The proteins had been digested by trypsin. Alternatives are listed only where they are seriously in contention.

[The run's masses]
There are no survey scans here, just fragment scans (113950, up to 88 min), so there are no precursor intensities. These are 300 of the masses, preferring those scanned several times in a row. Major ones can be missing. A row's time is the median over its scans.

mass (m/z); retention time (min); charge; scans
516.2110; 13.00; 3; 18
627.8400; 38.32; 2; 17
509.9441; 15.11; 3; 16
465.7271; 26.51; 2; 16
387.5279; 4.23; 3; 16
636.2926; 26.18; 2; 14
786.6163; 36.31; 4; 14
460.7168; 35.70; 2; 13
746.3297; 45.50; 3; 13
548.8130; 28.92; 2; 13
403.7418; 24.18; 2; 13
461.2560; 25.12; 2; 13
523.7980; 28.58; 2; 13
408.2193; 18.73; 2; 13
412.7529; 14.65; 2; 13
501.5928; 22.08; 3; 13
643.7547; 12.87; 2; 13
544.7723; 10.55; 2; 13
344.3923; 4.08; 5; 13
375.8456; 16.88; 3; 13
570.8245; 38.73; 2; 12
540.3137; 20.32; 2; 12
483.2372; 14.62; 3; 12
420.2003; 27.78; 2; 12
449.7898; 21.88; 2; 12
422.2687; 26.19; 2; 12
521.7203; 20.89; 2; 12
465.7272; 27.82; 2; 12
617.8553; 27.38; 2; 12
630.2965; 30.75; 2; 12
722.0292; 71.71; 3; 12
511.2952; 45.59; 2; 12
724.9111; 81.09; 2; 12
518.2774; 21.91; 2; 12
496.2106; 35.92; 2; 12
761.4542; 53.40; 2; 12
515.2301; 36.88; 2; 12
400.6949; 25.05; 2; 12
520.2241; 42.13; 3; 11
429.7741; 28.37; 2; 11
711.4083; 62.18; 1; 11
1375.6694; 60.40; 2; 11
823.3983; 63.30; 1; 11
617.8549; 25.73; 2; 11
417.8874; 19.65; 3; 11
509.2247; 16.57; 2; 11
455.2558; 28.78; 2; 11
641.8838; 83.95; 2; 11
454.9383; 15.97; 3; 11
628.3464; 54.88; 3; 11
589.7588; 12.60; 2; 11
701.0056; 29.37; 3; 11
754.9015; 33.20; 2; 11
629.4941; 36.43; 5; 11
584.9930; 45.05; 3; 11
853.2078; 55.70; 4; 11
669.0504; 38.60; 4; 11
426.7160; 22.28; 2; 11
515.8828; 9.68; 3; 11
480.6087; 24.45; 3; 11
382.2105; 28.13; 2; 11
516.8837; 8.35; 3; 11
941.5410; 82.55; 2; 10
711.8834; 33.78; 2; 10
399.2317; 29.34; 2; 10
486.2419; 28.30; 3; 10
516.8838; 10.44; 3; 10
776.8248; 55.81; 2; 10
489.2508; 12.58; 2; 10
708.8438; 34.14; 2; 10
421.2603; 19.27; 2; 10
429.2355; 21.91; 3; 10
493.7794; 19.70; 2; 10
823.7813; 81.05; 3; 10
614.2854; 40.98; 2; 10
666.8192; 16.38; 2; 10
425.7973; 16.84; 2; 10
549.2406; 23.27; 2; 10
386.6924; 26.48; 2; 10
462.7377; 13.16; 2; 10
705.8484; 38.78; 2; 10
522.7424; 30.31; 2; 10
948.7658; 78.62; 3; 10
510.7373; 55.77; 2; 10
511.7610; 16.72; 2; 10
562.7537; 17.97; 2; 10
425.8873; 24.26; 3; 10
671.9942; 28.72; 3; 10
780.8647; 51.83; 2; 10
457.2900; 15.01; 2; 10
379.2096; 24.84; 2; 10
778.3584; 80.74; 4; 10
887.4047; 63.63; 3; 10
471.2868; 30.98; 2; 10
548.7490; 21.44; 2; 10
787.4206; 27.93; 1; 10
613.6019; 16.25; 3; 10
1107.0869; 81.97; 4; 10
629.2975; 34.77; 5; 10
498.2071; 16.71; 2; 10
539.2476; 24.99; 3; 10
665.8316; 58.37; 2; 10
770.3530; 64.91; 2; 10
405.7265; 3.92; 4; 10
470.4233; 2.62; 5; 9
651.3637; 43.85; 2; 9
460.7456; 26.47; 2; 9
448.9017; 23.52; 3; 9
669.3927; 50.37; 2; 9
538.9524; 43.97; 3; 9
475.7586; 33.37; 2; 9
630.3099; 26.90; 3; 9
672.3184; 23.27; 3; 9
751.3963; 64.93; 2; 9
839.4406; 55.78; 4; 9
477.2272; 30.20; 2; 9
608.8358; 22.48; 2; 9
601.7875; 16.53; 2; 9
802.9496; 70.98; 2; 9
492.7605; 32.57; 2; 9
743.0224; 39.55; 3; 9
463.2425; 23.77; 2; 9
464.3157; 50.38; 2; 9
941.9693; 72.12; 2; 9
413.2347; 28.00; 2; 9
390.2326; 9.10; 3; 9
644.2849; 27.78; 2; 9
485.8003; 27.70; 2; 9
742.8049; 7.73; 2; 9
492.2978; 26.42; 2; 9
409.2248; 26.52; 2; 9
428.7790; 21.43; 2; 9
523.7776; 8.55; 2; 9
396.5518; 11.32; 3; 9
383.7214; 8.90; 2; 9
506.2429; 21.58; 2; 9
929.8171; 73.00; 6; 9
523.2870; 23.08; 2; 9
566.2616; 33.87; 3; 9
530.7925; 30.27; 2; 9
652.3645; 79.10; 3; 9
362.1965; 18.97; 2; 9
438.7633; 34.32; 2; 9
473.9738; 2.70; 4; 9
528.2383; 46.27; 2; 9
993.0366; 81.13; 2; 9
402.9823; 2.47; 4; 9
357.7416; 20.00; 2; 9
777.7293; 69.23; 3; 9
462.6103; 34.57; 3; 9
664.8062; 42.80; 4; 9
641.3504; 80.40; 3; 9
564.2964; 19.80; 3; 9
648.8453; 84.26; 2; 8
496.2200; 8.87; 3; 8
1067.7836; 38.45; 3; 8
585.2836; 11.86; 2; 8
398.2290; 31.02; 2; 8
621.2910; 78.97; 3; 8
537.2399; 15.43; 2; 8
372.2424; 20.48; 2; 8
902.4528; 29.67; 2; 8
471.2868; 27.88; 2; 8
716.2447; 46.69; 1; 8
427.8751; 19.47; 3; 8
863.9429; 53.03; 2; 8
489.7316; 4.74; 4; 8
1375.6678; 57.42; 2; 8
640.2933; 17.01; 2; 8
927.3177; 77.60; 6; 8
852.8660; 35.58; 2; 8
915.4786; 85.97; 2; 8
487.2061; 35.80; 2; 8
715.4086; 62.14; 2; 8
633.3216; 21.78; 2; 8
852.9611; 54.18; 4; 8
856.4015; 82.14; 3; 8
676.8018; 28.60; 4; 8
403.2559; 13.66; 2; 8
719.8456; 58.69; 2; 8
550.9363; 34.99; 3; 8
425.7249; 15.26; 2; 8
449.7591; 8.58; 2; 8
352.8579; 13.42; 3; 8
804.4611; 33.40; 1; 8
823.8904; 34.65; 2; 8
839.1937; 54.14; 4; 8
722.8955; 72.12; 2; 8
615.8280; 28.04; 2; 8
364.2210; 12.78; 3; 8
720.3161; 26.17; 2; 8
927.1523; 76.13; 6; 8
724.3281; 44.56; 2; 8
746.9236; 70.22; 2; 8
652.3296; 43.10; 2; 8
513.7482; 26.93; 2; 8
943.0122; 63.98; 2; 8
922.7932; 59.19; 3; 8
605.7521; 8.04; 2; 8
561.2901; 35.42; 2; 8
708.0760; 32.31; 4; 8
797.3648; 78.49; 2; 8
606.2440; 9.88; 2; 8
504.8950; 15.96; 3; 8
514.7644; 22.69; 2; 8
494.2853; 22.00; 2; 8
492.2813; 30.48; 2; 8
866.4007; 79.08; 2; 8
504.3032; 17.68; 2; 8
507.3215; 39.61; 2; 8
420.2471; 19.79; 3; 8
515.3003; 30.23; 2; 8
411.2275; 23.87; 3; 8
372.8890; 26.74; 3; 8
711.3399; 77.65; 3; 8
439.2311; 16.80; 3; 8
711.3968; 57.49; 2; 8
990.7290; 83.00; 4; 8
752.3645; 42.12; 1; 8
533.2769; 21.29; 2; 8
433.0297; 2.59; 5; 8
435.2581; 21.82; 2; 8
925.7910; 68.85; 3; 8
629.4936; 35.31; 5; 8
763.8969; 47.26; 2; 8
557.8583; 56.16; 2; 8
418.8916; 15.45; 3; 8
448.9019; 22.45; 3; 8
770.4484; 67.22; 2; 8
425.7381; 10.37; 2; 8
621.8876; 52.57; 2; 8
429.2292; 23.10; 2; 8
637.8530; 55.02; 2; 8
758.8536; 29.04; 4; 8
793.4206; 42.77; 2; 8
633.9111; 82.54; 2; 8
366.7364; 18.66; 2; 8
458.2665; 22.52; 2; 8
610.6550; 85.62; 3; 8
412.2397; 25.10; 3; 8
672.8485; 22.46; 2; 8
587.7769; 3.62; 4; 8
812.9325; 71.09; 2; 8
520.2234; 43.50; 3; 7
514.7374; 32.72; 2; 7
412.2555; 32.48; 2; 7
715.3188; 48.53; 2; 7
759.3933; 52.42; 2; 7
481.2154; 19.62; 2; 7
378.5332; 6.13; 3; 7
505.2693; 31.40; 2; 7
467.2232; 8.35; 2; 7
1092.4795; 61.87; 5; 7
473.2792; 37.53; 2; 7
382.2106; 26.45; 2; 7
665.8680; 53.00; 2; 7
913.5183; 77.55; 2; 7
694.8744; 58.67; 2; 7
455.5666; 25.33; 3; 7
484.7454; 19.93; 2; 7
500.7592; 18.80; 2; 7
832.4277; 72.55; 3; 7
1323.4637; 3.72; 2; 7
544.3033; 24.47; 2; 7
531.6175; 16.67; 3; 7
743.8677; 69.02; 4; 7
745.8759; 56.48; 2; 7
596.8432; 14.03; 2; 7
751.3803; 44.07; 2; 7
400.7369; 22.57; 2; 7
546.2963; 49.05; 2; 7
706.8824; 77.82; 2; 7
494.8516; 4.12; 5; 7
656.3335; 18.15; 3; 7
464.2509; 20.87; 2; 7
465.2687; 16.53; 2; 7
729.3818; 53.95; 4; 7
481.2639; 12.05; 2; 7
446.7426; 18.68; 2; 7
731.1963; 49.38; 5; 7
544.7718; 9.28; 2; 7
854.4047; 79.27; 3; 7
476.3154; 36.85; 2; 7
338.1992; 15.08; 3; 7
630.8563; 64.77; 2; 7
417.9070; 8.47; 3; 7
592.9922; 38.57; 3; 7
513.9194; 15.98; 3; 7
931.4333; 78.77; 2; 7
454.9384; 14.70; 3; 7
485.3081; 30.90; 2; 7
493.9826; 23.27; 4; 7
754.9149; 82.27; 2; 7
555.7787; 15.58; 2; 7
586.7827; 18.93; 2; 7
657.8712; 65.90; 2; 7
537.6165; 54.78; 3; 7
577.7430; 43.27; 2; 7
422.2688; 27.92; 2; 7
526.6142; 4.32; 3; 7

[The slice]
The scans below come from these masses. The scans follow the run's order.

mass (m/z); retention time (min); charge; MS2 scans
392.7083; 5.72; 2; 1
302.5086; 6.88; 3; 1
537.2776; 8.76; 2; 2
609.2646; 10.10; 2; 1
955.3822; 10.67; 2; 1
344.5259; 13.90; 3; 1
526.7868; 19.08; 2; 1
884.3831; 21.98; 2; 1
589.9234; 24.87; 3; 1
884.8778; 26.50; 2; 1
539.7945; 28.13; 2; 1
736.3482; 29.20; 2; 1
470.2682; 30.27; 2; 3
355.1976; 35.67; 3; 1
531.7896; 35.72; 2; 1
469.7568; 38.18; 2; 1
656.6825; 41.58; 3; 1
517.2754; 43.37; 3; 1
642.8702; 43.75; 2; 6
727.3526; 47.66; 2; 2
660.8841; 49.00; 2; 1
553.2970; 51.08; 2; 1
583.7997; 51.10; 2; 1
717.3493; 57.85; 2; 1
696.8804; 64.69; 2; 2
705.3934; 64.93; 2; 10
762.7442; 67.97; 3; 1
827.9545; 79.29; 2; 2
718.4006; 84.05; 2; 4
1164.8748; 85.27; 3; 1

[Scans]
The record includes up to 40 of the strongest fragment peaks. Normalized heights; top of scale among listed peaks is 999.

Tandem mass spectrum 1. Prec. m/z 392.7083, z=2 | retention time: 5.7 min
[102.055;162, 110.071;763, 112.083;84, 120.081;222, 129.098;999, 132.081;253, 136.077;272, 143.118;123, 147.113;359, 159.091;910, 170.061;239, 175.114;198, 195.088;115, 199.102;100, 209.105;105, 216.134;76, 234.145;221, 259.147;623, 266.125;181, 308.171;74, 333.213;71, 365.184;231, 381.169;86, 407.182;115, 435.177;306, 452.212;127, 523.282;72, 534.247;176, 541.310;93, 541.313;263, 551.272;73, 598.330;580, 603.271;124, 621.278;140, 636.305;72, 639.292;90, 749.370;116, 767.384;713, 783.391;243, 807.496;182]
Fragment annotation: 159.09 imm. W, 110.07 imm. H, 598.33 y6, 147.11 y1, 234.15 y2, 266.13 internal GHA, 541.31 y5, 381.17 b3, 216.13 y2-H2O, 308.17 internal HAV, 551.27 b5, 333.21 y3
First choice: WGHAVSK, confident, 99%

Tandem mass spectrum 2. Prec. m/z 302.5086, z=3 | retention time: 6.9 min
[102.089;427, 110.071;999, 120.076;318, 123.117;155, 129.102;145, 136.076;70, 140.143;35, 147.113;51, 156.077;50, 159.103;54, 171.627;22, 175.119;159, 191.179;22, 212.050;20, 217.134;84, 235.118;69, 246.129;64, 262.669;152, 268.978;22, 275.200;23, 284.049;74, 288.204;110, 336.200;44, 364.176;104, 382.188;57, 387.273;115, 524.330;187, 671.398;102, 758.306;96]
Fragment annotation: 110.07 imm. H, 524.33 y4, 175.12 y1, 262.67 y4++, 387.27 y3, 288.20 y2, 364.18 b3-H2O, 671.40 y5, 235.12 b2, 382.19 b3, 336.20 y5++
First choice: HPFHVLR, confident, 99%

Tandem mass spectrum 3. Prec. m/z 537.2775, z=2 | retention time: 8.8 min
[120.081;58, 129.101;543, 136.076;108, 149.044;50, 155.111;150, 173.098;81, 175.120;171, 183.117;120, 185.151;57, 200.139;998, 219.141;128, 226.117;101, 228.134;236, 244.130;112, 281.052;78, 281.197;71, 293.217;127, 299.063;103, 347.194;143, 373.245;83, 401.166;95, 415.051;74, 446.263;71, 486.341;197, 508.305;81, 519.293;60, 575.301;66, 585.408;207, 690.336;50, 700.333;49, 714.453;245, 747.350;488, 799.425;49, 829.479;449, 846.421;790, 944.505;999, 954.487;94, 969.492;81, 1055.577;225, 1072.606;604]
Fragment annotation: 200.14 a2, 846.42 y8, 129.10 y1-H2O, 747.35 y7, 228.13 b2, 347.19 y3, 401.17 internal VGDE, 446.26 y4, 575.30 y5, 690.34 y6
First choice: NIVGDEVAEK, confident, 99%

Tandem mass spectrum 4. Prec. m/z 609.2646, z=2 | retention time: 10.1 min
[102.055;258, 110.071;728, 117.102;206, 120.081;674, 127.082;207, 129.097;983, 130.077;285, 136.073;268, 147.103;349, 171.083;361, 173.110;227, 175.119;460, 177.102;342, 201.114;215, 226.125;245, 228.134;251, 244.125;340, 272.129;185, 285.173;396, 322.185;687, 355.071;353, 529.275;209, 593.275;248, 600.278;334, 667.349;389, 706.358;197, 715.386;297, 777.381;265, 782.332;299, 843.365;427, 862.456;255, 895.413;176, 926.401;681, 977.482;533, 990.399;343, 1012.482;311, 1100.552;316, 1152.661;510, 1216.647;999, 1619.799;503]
Fragment annotation: 322.19 y2, 926.40 y7-CH4SO, 120.08 imm. F, 175.12 y1, 843.37 y6, 990.40 y7, 600.28 y4, 136.07 imm. Y, 102.06 imm. E, 228.13 b2
First choice: VQM(+15.99)NEYDFR, confident, 99%

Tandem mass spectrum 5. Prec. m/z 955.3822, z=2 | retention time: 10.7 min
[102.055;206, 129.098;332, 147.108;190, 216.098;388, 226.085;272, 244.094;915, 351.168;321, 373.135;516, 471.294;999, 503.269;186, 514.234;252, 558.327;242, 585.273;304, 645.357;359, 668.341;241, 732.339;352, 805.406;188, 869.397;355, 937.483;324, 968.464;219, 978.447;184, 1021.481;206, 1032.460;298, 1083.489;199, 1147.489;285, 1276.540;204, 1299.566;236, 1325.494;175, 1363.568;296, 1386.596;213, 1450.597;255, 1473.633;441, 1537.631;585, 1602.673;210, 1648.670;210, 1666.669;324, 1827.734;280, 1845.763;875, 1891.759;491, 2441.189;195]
Fragment annotation: 244.09 b2, 1537.63 y13, 373.14 b3, 1473.63 y13-CH4SO, 216.10 a2, 869.40 y7, 732.34 y6, 1666.67 y14, 351.17 y3, 585.27 y5, 1032.46 y8, 1363.57 y11, 1147.49 y9, 226.09 b2-H2O, 1450.60 y12, 514.23 y4, 668.34 y6-CH4SO, 1299.57 y11-CH4SO, 968.46 y8-CH4SO, 1386.60 y12-CH4SO, 1648.67 y14-H2O, 1602.67 y14-CH4SO, 102.06 imm. E, 1276.54 y10, 1083.49 y9-CH4SO, 805.41 y7-CH4SO, 1325.49 b11
First choice: NEESSSEDYHFAYGM(+15.99)K, confident, 99%

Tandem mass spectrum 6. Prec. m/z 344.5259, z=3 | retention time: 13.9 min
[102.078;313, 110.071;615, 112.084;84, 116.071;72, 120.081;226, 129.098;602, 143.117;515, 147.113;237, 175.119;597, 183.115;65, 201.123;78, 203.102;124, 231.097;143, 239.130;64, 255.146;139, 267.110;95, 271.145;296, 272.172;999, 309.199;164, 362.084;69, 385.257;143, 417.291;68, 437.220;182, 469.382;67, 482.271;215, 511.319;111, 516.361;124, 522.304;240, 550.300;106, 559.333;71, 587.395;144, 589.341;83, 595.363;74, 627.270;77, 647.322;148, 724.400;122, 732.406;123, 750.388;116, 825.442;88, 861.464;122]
Fragment annotation: 272.17 y2, 110.07 imm. H, 175.12 y1, 143.12 a2, 522.30 a5, 482.27 y4, 437.22 b4, 647.32 b6, 385.26 y3, 255.15 y2-NH3, 861.46 y7, 724.40 y6, 550.30 b5, 267.11 internal HE, 595.36 y5
First choice: GIHELN(-17.03)LPR, probable, 90%

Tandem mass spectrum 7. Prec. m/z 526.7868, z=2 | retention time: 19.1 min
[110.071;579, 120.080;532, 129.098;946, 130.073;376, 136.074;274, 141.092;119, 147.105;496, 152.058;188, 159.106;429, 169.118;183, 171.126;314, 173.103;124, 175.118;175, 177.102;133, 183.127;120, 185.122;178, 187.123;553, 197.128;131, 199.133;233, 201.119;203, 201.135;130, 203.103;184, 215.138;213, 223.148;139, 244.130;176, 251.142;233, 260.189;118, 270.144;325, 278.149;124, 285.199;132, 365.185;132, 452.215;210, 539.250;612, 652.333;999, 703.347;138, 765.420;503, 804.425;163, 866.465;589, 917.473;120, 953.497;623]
Fragment annotation: 652.33 y6, 953.50 y9, 539.25 y5, 866.47 y8, 765.42 y7, 270.14 b3-H2O, 452.22 y4, 365.19 y3
First choice: VSTLLSSSMK, confident, 99%

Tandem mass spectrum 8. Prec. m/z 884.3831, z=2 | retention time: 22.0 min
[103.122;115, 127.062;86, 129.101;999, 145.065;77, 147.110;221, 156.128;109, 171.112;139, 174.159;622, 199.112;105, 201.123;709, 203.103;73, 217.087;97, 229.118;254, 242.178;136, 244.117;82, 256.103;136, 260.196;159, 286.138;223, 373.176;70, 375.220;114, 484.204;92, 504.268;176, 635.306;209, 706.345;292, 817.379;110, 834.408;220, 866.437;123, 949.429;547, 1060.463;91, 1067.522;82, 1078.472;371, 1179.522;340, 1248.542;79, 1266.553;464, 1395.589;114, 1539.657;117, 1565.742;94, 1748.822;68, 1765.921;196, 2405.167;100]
Fragment annotation: 129.10 y1-H2O, 201.12 a2, 949.43 y8, 1266.55 y11, 1078.47 y9, 1179.52 y10, 706.35 y6, 229.12 b2, 286.14 b3, 147.11 y1, 834.41 y7, 635.31 y5, 504.27 y4, 260.20 y2, 171.11 internal IG, 1539.66 y14, 1395.59 y12, 375.22 y3, 817.38 y7-NH3, 484.20 b5-H2O, 1060.46 y9-H2O, 1248.54 y11-H2O, 373.18 b4
First choice: DIGSESTEDQAMEDIK, confident, 99%

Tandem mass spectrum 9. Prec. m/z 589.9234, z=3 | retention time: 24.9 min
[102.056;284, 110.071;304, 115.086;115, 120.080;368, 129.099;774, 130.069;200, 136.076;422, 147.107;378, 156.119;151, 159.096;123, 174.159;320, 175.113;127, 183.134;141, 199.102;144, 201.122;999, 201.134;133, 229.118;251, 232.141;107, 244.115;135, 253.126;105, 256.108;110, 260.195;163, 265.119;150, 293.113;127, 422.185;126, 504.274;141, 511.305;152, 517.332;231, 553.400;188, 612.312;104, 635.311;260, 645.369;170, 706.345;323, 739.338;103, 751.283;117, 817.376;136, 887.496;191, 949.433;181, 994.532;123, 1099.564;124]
The same neutral mass as scan 8, at another charge, but 3 min later. The peaks in common include that scan's b2, y2, y4, y5, y6 and y8.
Fragment annotation: 201.12 a2, 706.35 y6, 102.06 imm. E, 635.31 y5, 229.12 b2, 949.43 y8, 260.20 y2, 504.27 y4, 817.38 y7-NH3
First choice: DIGSESTEDQAMEDIK, probable, 90%

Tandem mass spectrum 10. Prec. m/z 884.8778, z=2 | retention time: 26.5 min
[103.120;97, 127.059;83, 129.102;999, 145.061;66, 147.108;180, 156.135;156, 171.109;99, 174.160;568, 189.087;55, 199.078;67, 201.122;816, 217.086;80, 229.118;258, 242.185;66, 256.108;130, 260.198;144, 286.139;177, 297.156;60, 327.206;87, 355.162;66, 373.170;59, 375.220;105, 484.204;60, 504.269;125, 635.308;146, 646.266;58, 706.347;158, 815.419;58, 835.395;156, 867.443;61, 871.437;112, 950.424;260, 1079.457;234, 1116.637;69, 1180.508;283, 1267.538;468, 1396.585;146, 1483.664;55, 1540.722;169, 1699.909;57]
Compared with scan 8, this peptide measures about 0.99 Da heavier. Shared peaks include scan 8's b2, b3, b4, y2, y3, y4, y5 and y6. Moved by the same mass: scan 8's y7 to 835.40, y8 to 950.42, y9 to 1079.46, y10 to 1180.51, y11 to 1267.54.
Fragment annotation: 129.10 y1-H2O, 201.12 a2, 1267.54 y11, 1180.51 y10, 950.42 y8, 229.12 b2, 1079.46 y9, 286.14 b3, 706.35 y6, 835.40 y7, 1396.59 y12, 635.31 y5, 260.20 y2, 504.27 y4, 375.22 y3, 355.16 b4-H2O, 242.19 y2-H2O, 145.06 internal GS, 484.20 b5-H2O, 373.17 b4, 189.09 internal ST
First choice: DIGSESTEDQ(+0.98)AMEDIK, confident, 99%

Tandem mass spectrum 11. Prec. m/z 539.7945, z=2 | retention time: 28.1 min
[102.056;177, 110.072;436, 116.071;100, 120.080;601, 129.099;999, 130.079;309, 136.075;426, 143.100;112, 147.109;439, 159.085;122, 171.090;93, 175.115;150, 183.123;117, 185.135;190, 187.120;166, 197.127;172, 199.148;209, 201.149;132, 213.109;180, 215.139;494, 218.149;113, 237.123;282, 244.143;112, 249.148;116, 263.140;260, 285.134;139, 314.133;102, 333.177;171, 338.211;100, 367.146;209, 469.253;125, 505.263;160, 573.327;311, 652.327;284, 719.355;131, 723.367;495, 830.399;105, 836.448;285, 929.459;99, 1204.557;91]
Fragment annotation: 120.08 imm. F, 723.37 y7, 215.14 a2, 836.45 y8, 652.33 y6, 102.06 a1, 505.26 y5, 218.15 y2, 338.21 b3-H2O
First choice: EIIAFSEAAK, confident, 99%

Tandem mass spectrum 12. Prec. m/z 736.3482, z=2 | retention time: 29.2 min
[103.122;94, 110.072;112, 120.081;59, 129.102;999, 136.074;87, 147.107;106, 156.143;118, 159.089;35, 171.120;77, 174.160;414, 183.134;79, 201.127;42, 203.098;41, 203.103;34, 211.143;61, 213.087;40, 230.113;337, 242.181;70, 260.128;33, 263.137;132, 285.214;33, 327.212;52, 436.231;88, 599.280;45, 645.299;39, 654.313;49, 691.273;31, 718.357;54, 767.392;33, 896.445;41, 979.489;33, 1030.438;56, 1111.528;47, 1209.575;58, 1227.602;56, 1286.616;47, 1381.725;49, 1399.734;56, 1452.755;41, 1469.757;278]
Fragment annotation: 129.10 y1-H2O, 136.07 imm. Y, 654.31 y5, 1111.53 y9, 896.45 y7, 767.39 y6
First choice: IDMSQEIESYQK with an M+1 precursor, likely, 80%

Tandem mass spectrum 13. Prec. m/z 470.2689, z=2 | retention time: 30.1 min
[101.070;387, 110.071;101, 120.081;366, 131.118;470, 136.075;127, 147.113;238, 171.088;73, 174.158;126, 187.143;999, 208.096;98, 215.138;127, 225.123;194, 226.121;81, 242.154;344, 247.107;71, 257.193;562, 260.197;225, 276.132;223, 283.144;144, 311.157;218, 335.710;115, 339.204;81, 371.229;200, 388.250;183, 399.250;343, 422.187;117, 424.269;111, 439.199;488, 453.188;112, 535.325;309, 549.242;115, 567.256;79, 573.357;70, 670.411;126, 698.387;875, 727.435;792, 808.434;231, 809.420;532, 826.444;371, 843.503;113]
Fragment annotation: 698.39 y5, 809.42 y6-NH3, 439.20 internal QYF, 101.07 imm. Q, 826.44 y6, 120.08 imm. F, 242.15 b2, 535.33 y4, 147.11 y1, 260.20 y2, 371.23 y3-NH3, 225.12 b2-NH3, 388.25 y3, 136.08 imm. Y, 567.26 internal QYFQ
First choice: IQYFQIK, confident, 99%

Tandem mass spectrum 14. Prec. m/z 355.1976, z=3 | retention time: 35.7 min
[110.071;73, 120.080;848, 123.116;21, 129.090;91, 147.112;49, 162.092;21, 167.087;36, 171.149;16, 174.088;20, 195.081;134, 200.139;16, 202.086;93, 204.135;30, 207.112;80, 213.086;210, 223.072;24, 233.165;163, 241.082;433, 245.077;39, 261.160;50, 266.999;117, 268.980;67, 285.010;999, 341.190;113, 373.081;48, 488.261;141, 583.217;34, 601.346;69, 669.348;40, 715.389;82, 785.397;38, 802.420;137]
Fragment annotation: 120.08 imm. F, 233.17 a2, 488.26 y4, 802.42 y7, 341.19 y3, 715.39 y6, 110.07 imm. H, 601.35 y5, 261.16 b2, 147.11 y1, 785.40 y7-NH3
First choice: LFSNLFGHK with an M+1 precursor, confident, 99%

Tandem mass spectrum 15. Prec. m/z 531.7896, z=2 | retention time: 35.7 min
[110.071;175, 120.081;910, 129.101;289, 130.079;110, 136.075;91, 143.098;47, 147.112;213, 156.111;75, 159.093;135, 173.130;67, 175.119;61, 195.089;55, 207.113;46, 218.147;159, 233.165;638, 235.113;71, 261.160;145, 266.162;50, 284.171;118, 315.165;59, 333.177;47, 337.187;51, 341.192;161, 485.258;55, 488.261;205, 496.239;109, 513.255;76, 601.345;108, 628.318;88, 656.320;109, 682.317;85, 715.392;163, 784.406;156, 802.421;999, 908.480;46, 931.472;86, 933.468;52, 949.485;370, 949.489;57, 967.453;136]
Fragment annotation: 802.42 y7, 120.08 imm. F, 233.17 a2, 129.10 y1-H2O, 147.11 y1, 488.26 y4, 110.07 imm. H, 715.39 y6, 341.19 y3, 784.41 y7-H2O, 261.16 b2, 284.17 y2, 601.35 y5, 931.47 y8-H2O, 315.17 internal SNL, 949.49 y8, 195.09 internal GH, 266.16 y2-H2O
First choice: LFSNLFGHK, confident, 99%

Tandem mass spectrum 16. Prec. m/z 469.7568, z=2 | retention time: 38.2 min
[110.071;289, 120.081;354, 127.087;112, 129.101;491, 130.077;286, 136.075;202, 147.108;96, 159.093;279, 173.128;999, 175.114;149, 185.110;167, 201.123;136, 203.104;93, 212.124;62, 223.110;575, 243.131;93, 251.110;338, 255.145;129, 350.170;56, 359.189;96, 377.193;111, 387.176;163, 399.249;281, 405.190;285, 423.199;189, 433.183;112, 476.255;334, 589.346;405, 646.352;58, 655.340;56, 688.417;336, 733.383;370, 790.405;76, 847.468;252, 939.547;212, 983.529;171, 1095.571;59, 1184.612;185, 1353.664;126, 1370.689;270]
Fragment annotation: 223.11 a2, 589.35 y5, 120.08 imm. F, 688.42 y6, 476.26 y4, 136.08 imm. Y, 255.15 y2-NH3, 350.17 b3
First choice: SYVLGFPR, likely, 65%

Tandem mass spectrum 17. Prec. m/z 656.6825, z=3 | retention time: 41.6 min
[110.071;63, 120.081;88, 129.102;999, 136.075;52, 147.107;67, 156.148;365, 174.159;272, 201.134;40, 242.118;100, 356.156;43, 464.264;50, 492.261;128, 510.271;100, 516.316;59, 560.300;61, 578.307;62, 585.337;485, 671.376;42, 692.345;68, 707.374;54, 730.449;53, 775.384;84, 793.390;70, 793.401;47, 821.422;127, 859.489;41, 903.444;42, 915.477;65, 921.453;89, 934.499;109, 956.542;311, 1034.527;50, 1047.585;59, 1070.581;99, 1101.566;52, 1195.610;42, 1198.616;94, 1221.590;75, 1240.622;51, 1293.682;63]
Fragment annotation: 129.10 y1-H2O, 821.42 y7, 934.50 y8, 921.45 b8, 120.08 imm. F, 775.38 b7-H2O, 793.39 b7, 692.35 b6, 110.07 imm. H, 578.31 b5, 560.30 y5, 1047.59 y9, 707.37 y6, 1034.53 b9, 464.26 b4, 903.44 b8-H2O
First choice: HVNLNNTQIINFVANEK, confident, 99%

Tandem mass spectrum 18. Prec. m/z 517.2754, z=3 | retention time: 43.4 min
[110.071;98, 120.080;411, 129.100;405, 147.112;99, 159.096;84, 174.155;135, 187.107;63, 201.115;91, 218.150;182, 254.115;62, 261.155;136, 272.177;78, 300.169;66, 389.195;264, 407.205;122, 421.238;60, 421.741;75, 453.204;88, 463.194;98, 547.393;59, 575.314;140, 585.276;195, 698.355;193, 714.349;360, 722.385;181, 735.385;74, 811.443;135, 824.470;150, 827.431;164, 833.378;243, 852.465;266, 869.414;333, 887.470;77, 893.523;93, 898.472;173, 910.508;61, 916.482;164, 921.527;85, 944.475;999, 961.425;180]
Fragment annotation: 120.08 imm. F, 714.35 b6, 722.39 y6, 827.43 b7, 575.31 y5, 261.16 y2, 147.11 y1
First choice: KPIMDEIFNTVNK with an M+1 precursor, probable, 90%

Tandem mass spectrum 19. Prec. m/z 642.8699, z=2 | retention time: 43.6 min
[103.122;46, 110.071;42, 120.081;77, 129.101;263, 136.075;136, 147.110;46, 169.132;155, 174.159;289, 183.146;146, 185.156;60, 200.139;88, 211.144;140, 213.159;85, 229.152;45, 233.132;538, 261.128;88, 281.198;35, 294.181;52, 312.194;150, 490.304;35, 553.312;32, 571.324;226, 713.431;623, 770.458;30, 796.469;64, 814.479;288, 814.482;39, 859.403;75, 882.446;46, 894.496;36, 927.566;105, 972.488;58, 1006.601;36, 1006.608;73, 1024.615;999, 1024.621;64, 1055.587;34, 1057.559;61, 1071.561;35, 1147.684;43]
Fragment annotation: 1024.62 y10, 713.43 y7, 233.13 a2, 814.48 y8, 312.19 internal PLT, 211.14 internal LP, 927.57 y9, 261.13 b2, 796.47 y8-H2O, 294.18 b3-CH4SO, 1006.60 y10-H2O
First choice: M(+15.99)LPLTPASGLIR, probable, 85%

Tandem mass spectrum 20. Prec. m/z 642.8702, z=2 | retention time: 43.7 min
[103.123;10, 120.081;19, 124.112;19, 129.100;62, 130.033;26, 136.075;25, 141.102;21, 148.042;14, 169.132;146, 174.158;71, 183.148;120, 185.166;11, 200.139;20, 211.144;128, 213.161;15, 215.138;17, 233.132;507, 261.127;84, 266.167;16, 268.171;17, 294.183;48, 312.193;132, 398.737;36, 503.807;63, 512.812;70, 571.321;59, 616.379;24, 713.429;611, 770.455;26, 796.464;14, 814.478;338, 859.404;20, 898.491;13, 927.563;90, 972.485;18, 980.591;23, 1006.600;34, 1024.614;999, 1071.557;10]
Same precursor as scan 19 and at about the same time. The peaks in common include that scan's b2, y7, y8, y9 and y10.
Fragment annotation: 1024.61 y10, 713.43 y7, 233.13 a2, 814.48 y8, 312.19 internal PLT, 211.14 internal LP, 183.15 internal LP-CO, 927.56 y9, 261.13 b2, 512.81 y10++, 503.81 y10-H2O++, 294.18 b3-CH4SO, 398.74 y8-H2O++, 1006.60 y10-H2O, 616.38 y6, 215.14 internal LT, 796.46 y8-H2O
First choice: M(+15.99)LPLTPASGLIR, probable, 90%

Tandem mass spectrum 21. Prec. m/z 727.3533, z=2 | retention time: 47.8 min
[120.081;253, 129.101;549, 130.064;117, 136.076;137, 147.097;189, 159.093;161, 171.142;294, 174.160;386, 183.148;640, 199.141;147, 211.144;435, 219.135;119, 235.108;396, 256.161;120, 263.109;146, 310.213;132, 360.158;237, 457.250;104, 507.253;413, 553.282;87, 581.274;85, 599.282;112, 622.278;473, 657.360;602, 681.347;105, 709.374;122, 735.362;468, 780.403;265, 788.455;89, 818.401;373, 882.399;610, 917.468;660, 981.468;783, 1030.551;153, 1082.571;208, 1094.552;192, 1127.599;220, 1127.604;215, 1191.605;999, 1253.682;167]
Fragment annotation: 1191.61 y11, 981.47 y9, 917.47 y9-CH4SO, 183.15 internal PI-CO, 882.40 y8, 622.28 y6, 735.36 y7, 211.14 internal PI, 507.25 y5, 235.11 a2, 818.40 y8-CH4SO, 120.08 imm. F, 360.16 b3, 1127.60 y11-CH4SO, 1094.55 y10, 1030.55 y10-CH4SO, 310.21 internal PIV, 457.25 internal PIVM(+15.99)
First choice: DFPIVM(+15.99)LN(+0.98)STGSR, confident, 99%

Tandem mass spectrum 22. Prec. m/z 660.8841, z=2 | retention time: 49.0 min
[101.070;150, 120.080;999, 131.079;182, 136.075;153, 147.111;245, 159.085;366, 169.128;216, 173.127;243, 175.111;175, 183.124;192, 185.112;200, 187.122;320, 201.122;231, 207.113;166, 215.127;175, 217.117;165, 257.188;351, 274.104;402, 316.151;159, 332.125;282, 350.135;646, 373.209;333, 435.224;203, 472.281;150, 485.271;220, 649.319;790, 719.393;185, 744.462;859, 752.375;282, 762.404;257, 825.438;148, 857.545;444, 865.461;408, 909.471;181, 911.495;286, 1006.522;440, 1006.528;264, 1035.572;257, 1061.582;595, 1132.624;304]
Fragment annotation: 120.08 imm. F, 744.46 y7, 350.14 b3, 857.55 y8, 332.13 b3-H2O, 147.11 y1, 207.11 a2, 316.15 internal SDL, 101.07 imm. Q
First choice: FSDLIGSQVLIK with an M+1 precursor, likely, 75%

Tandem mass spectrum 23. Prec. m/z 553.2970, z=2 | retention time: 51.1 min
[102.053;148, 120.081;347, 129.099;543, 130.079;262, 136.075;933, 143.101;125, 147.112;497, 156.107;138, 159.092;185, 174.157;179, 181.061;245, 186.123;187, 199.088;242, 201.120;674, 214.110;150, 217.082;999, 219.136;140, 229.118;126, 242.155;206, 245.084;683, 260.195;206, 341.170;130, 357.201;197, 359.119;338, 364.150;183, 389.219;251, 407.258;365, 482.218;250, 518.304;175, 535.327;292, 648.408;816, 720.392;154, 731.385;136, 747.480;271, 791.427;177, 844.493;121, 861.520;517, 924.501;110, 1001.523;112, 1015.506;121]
Fragment annotation: 217.08 a2, 648.41 y5, 861.52 y7, 147.11 y1, 407.26 y3, 120.08 imm. F, 359.12 b3, 535.33 y4, 747.48 y6, 389.22 internal LQF, 260.20 y2, 518.30 y4-NH3, 844.49 y7-NH3
First choice: DENVLQFIK, confident, 99%

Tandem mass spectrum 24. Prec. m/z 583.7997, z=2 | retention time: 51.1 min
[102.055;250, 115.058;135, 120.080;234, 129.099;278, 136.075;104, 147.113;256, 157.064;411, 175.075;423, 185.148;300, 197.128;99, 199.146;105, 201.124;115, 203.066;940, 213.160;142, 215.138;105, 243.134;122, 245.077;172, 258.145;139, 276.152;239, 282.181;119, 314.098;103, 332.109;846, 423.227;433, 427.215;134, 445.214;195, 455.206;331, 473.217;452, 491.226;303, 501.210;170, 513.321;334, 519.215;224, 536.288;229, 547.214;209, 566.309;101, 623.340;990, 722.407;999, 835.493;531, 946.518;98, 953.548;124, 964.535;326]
Fragment annotation: 722.41 y6, 623.34 y5, 203.07 b2, 332.11 b3, 835.49 y7, 423.23 y3, 964.54 y8, 147.11 y1, 102.06 imm. E, 276.15 y2, 120.08 imm. F, 245.08 internal DE, 213.16 internal LV, 258.15 y2-H2O, 243.13 internal EL, 201.12 internal SL, 215.14 internal EL-CO, 314.10 b3-H2O, 946.52 y8-H2O
First choice: SDELVSLFEK, confident, 99%

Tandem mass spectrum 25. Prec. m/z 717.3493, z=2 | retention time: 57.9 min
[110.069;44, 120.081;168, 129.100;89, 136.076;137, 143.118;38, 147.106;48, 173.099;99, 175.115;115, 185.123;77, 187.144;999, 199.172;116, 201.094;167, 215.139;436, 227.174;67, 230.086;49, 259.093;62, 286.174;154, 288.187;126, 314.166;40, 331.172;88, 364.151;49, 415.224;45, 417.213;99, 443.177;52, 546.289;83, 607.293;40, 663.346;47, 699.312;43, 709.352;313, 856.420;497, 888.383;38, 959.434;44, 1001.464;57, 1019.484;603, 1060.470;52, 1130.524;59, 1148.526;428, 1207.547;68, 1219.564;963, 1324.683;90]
Fragment annotation: 187.14 a2, 1219.56 y9, 1019.48 y7, 856.42 y6, 215.14 b2, 1148.53 y8, 709.35 y5, 120.08 imm. F, 286.17 b3, 136.08 imm. Y, 546.29 y4, 259.09 internal EE, 1130.52 y8-H2O, 364.15 internal AEY
First choice: TLAEYFYEELR, confident, 99%

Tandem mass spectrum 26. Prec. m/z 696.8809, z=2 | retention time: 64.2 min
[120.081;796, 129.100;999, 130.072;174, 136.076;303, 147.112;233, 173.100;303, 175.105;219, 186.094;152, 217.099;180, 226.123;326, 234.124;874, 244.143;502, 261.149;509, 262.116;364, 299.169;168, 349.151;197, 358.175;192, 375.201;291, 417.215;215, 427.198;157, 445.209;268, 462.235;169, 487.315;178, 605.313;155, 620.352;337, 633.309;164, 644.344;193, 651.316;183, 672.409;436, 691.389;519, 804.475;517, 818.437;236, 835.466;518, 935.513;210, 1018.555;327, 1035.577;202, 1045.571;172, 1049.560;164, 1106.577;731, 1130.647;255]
Fragment annotation: no assignments
First choice: unassigned

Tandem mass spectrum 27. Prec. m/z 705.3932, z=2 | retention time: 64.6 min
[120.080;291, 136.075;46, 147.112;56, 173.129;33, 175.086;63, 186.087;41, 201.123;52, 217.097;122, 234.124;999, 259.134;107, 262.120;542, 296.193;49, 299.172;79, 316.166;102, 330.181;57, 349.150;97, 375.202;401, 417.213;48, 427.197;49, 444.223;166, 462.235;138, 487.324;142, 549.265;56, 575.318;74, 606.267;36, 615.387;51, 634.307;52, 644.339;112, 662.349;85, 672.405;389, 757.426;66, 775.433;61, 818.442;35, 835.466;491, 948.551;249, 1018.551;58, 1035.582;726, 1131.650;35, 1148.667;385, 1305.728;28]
Fragment annotation: 234.12 a2, 1035.58 y9, 262.12 b2, 835.47 y7, 375.20 b3, 672.41 y6, 1148.67 y10, 120.08 imm. F, 948.55 y8, 444.22 b4-H2O, 487.32 y4, 462.24 b4, 349.15 internal YGQ, 299.17 internal GQL, 575.32 b5, 147.11 y1, 201.12 internal LS, 615.39 y5, 136.08 imm. Y, 186.09 internal GQ, 818.44 y7-NH3, 1131.65 y10-NH3, 173.13 internal LS-CO
First choice: NFLSLYGQLLNK, confident, 99%

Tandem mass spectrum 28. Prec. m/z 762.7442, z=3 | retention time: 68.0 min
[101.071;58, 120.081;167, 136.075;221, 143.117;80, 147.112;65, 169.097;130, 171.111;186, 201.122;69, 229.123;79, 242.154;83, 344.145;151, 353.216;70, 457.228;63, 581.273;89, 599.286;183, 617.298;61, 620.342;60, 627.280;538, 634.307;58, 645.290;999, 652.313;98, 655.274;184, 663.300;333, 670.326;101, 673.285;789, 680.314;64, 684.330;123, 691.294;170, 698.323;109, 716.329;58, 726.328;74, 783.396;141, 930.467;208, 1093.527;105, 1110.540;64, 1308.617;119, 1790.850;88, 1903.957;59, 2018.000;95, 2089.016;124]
Fragment annotation: 136.08 imm. Y, 930.47 y8, 171.11 b2, 120.08 imm. F, 783.40 y7, 684.33 y6, 1308.62 y11, 1093.53 y9, 143.12 a2, 353.22 internal APAI, 201.12 y2-NH3, 147.11 y1, 457.23 y8-NH3++
First choice: VAAPAIALTAVNTYFVEAEHAK, probable, 90%

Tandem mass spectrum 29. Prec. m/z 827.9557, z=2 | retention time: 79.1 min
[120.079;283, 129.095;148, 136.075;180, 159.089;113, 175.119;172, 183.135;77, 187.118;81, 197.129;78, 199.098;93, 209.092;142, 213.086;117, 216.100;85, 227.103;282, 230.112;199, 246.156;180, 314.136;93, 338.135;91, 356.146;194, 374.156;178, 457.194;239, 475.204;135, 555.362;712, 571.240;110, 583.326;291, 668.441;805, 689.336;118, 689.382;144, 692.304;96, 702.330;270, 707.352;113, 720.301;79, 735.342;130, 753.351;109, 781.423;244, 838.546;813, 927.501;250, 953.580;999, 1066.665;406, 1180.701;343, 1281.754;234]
Fragment annotation: 953.58 y9, 838.55 y8, 668.44 y6, 555.36 y5, 1066.67 y10, 1180.70 y11, 227.10 b2-H2O, 702.33 b6, 457.19 b4-H2O, 1281.75 y12, 356.15 b3-H2O, 246.16 y2, 374.16 b3, 175.12 y1, 475.20 b4, 571.24 b5-H2O, 216.10 internal TN
First choice: (+42.01)-TTETNLDGILPLVAR, confident, 99%

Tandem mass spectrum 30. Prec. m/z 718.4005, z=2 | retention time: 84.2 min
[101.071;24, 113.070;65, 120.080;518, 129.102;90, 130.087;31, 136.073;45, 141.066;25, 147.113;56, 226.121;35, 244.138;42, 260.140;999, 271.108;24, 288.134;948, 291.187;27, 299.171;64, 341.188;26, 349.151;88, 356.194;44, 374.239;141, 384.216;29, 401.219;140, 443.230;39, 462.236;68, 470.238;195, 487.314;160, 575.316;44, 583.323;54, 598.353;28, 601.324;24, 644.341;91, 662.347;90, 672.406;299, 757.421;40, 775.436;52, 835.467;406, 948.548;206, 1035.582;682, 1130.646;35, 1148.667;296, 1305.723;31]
Compared with scan 27, this peptide measures about 26.01 Da heavier. The peaks in common include that scan's y1, y6, y7, y8, y9 and y10. Shifted by that mass: that scan's b2 to 288.13, b3 to 401.22.
Fragment annotation: 260.14 a2, 288.13 b2, 1035.58 y9, 120.08 imm. F, 835.47 y7, 672.41 y6, 1148.67 y10, 948.55 y8, 470.24 b4-H2O, 374.24 y3, 401.22 b3, 129.10 y1-H2O, 349.15 internal YGQ, 462.24 internal LYGQ, 113.07 a1, 299.17 internal GQL, 147.11 y1, 583.32 b5-H2O, 136.07 imm. Y, 1130.65 y10-H2O, 130.09 y1-NH3, 598.35 y5-NH3, 141.07 b1, 271.11 b2-NH3, 101.07 imm. Q
First choice: (+26.02)-NFLSLYGQLLNK, probable, 85%

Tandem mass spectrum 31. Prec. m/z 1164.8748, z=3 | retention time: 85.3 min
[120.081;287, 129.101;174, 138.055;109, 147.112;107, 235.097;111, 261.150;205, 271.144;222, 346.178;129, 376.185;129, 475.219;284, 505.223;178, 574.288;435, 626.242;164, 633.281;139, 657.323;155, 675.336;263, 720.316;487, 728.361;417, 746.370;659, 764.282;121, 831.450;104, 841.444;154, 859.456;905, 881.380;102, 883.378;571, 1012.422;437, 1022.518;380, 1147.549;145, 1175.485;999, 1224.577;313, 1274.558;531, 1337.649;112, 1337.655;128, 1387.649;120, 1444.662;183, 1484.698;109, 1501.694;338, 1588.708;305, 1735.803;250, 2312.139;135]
Fragment annotation: 1175.49 y9, 859.46 b8, 746.37 b7, 883.38 y7, 1274.56 y10, 720.32 y6, 1012.42 y8, 574.29 b5, 728.36 b7-H2O, 1022.52 b9, 1501.69 y13, 1224.58 b11, 1588.71 y14, 120.08 imm. F, 475.22 b4, 675.34 b6, 1735.80 y15, 1444.66 y12, 505.22 y4, 129.10 y1-H2O, 657.32 b6-H2O, 841.44 b8-H2O, 633.28 y5, 346.18 b3, 376.19 y3, 1337.66 b12, 1387.65 y11, 1484.70 b13, 147.11 y1
First choice: PFTEVTAIYSDLM(+15.99)SSVFSGGLVYEYSQEDNK, confident, 99%

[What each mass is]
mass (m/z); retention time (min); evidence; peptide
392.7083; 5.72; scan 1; WGHAVSK
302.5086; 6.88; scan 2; HPFHVLR
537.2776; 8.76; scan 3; NIVGDEVAEK
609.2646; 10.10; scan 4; VQM(+15.99)NEYDFR
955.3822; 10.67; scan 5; NEESSSEDYHFAYGM(+15.99)K
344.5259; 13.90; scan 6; GIHELN(-17.03)LPR
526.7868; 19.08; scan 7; VSTLLSSSMK
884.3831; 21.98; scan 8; DIGSESTEDQAMEDIK
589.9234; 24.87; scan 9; DIGSESTEDQAMEDIK
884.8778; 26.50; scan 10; DIGSESTEDQ(+0.98)AMEDIK
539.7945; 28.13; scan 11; EIIAFSEAAK
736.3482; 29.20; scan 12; IDMSQEIESYQK with an M+1 precursor (uncertain)
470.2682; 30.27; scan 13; IQYFQIK
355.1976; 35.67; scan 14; LFSNLFGHK with an M+1 precursor
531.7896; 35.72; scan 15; LFSNLFGHK
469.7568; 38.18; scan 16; SYVLGFPR (uncertain)
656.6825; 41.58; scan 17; HVNLNNTQIINFVANEK
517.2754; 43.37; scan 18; KPIMDEIFNTVNK with an M+1 precursor
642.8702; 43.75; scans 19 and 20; M(+15.99)LPLTPASGLIR
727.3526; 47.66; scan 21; DFPIVM(+15.99)LN(+0.98)STGSR
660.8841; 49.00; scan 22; FSDLIGSQVLIK with an M+1 precursor (uncertain)
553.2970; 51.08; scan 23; DENVLQFIK
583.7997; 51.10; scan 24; SDELVSLFEK
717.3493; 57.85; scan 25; TLAEYFYEELR
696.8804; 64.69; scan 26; no label
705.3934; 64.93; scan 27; NFLSLYGQLLNK
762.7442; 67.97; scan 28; VAAPAIALTAVNTYFVEAEHAK
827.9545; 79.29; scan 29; (+42.01)-TTETNLDGILPLVAR
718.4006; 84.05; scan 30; (+26.02)-NFLSLYGQLLNK
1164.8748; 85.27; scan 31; PFTEVTAIYSDLM(+15.99)SSVFSGGLVYEYSQEDNK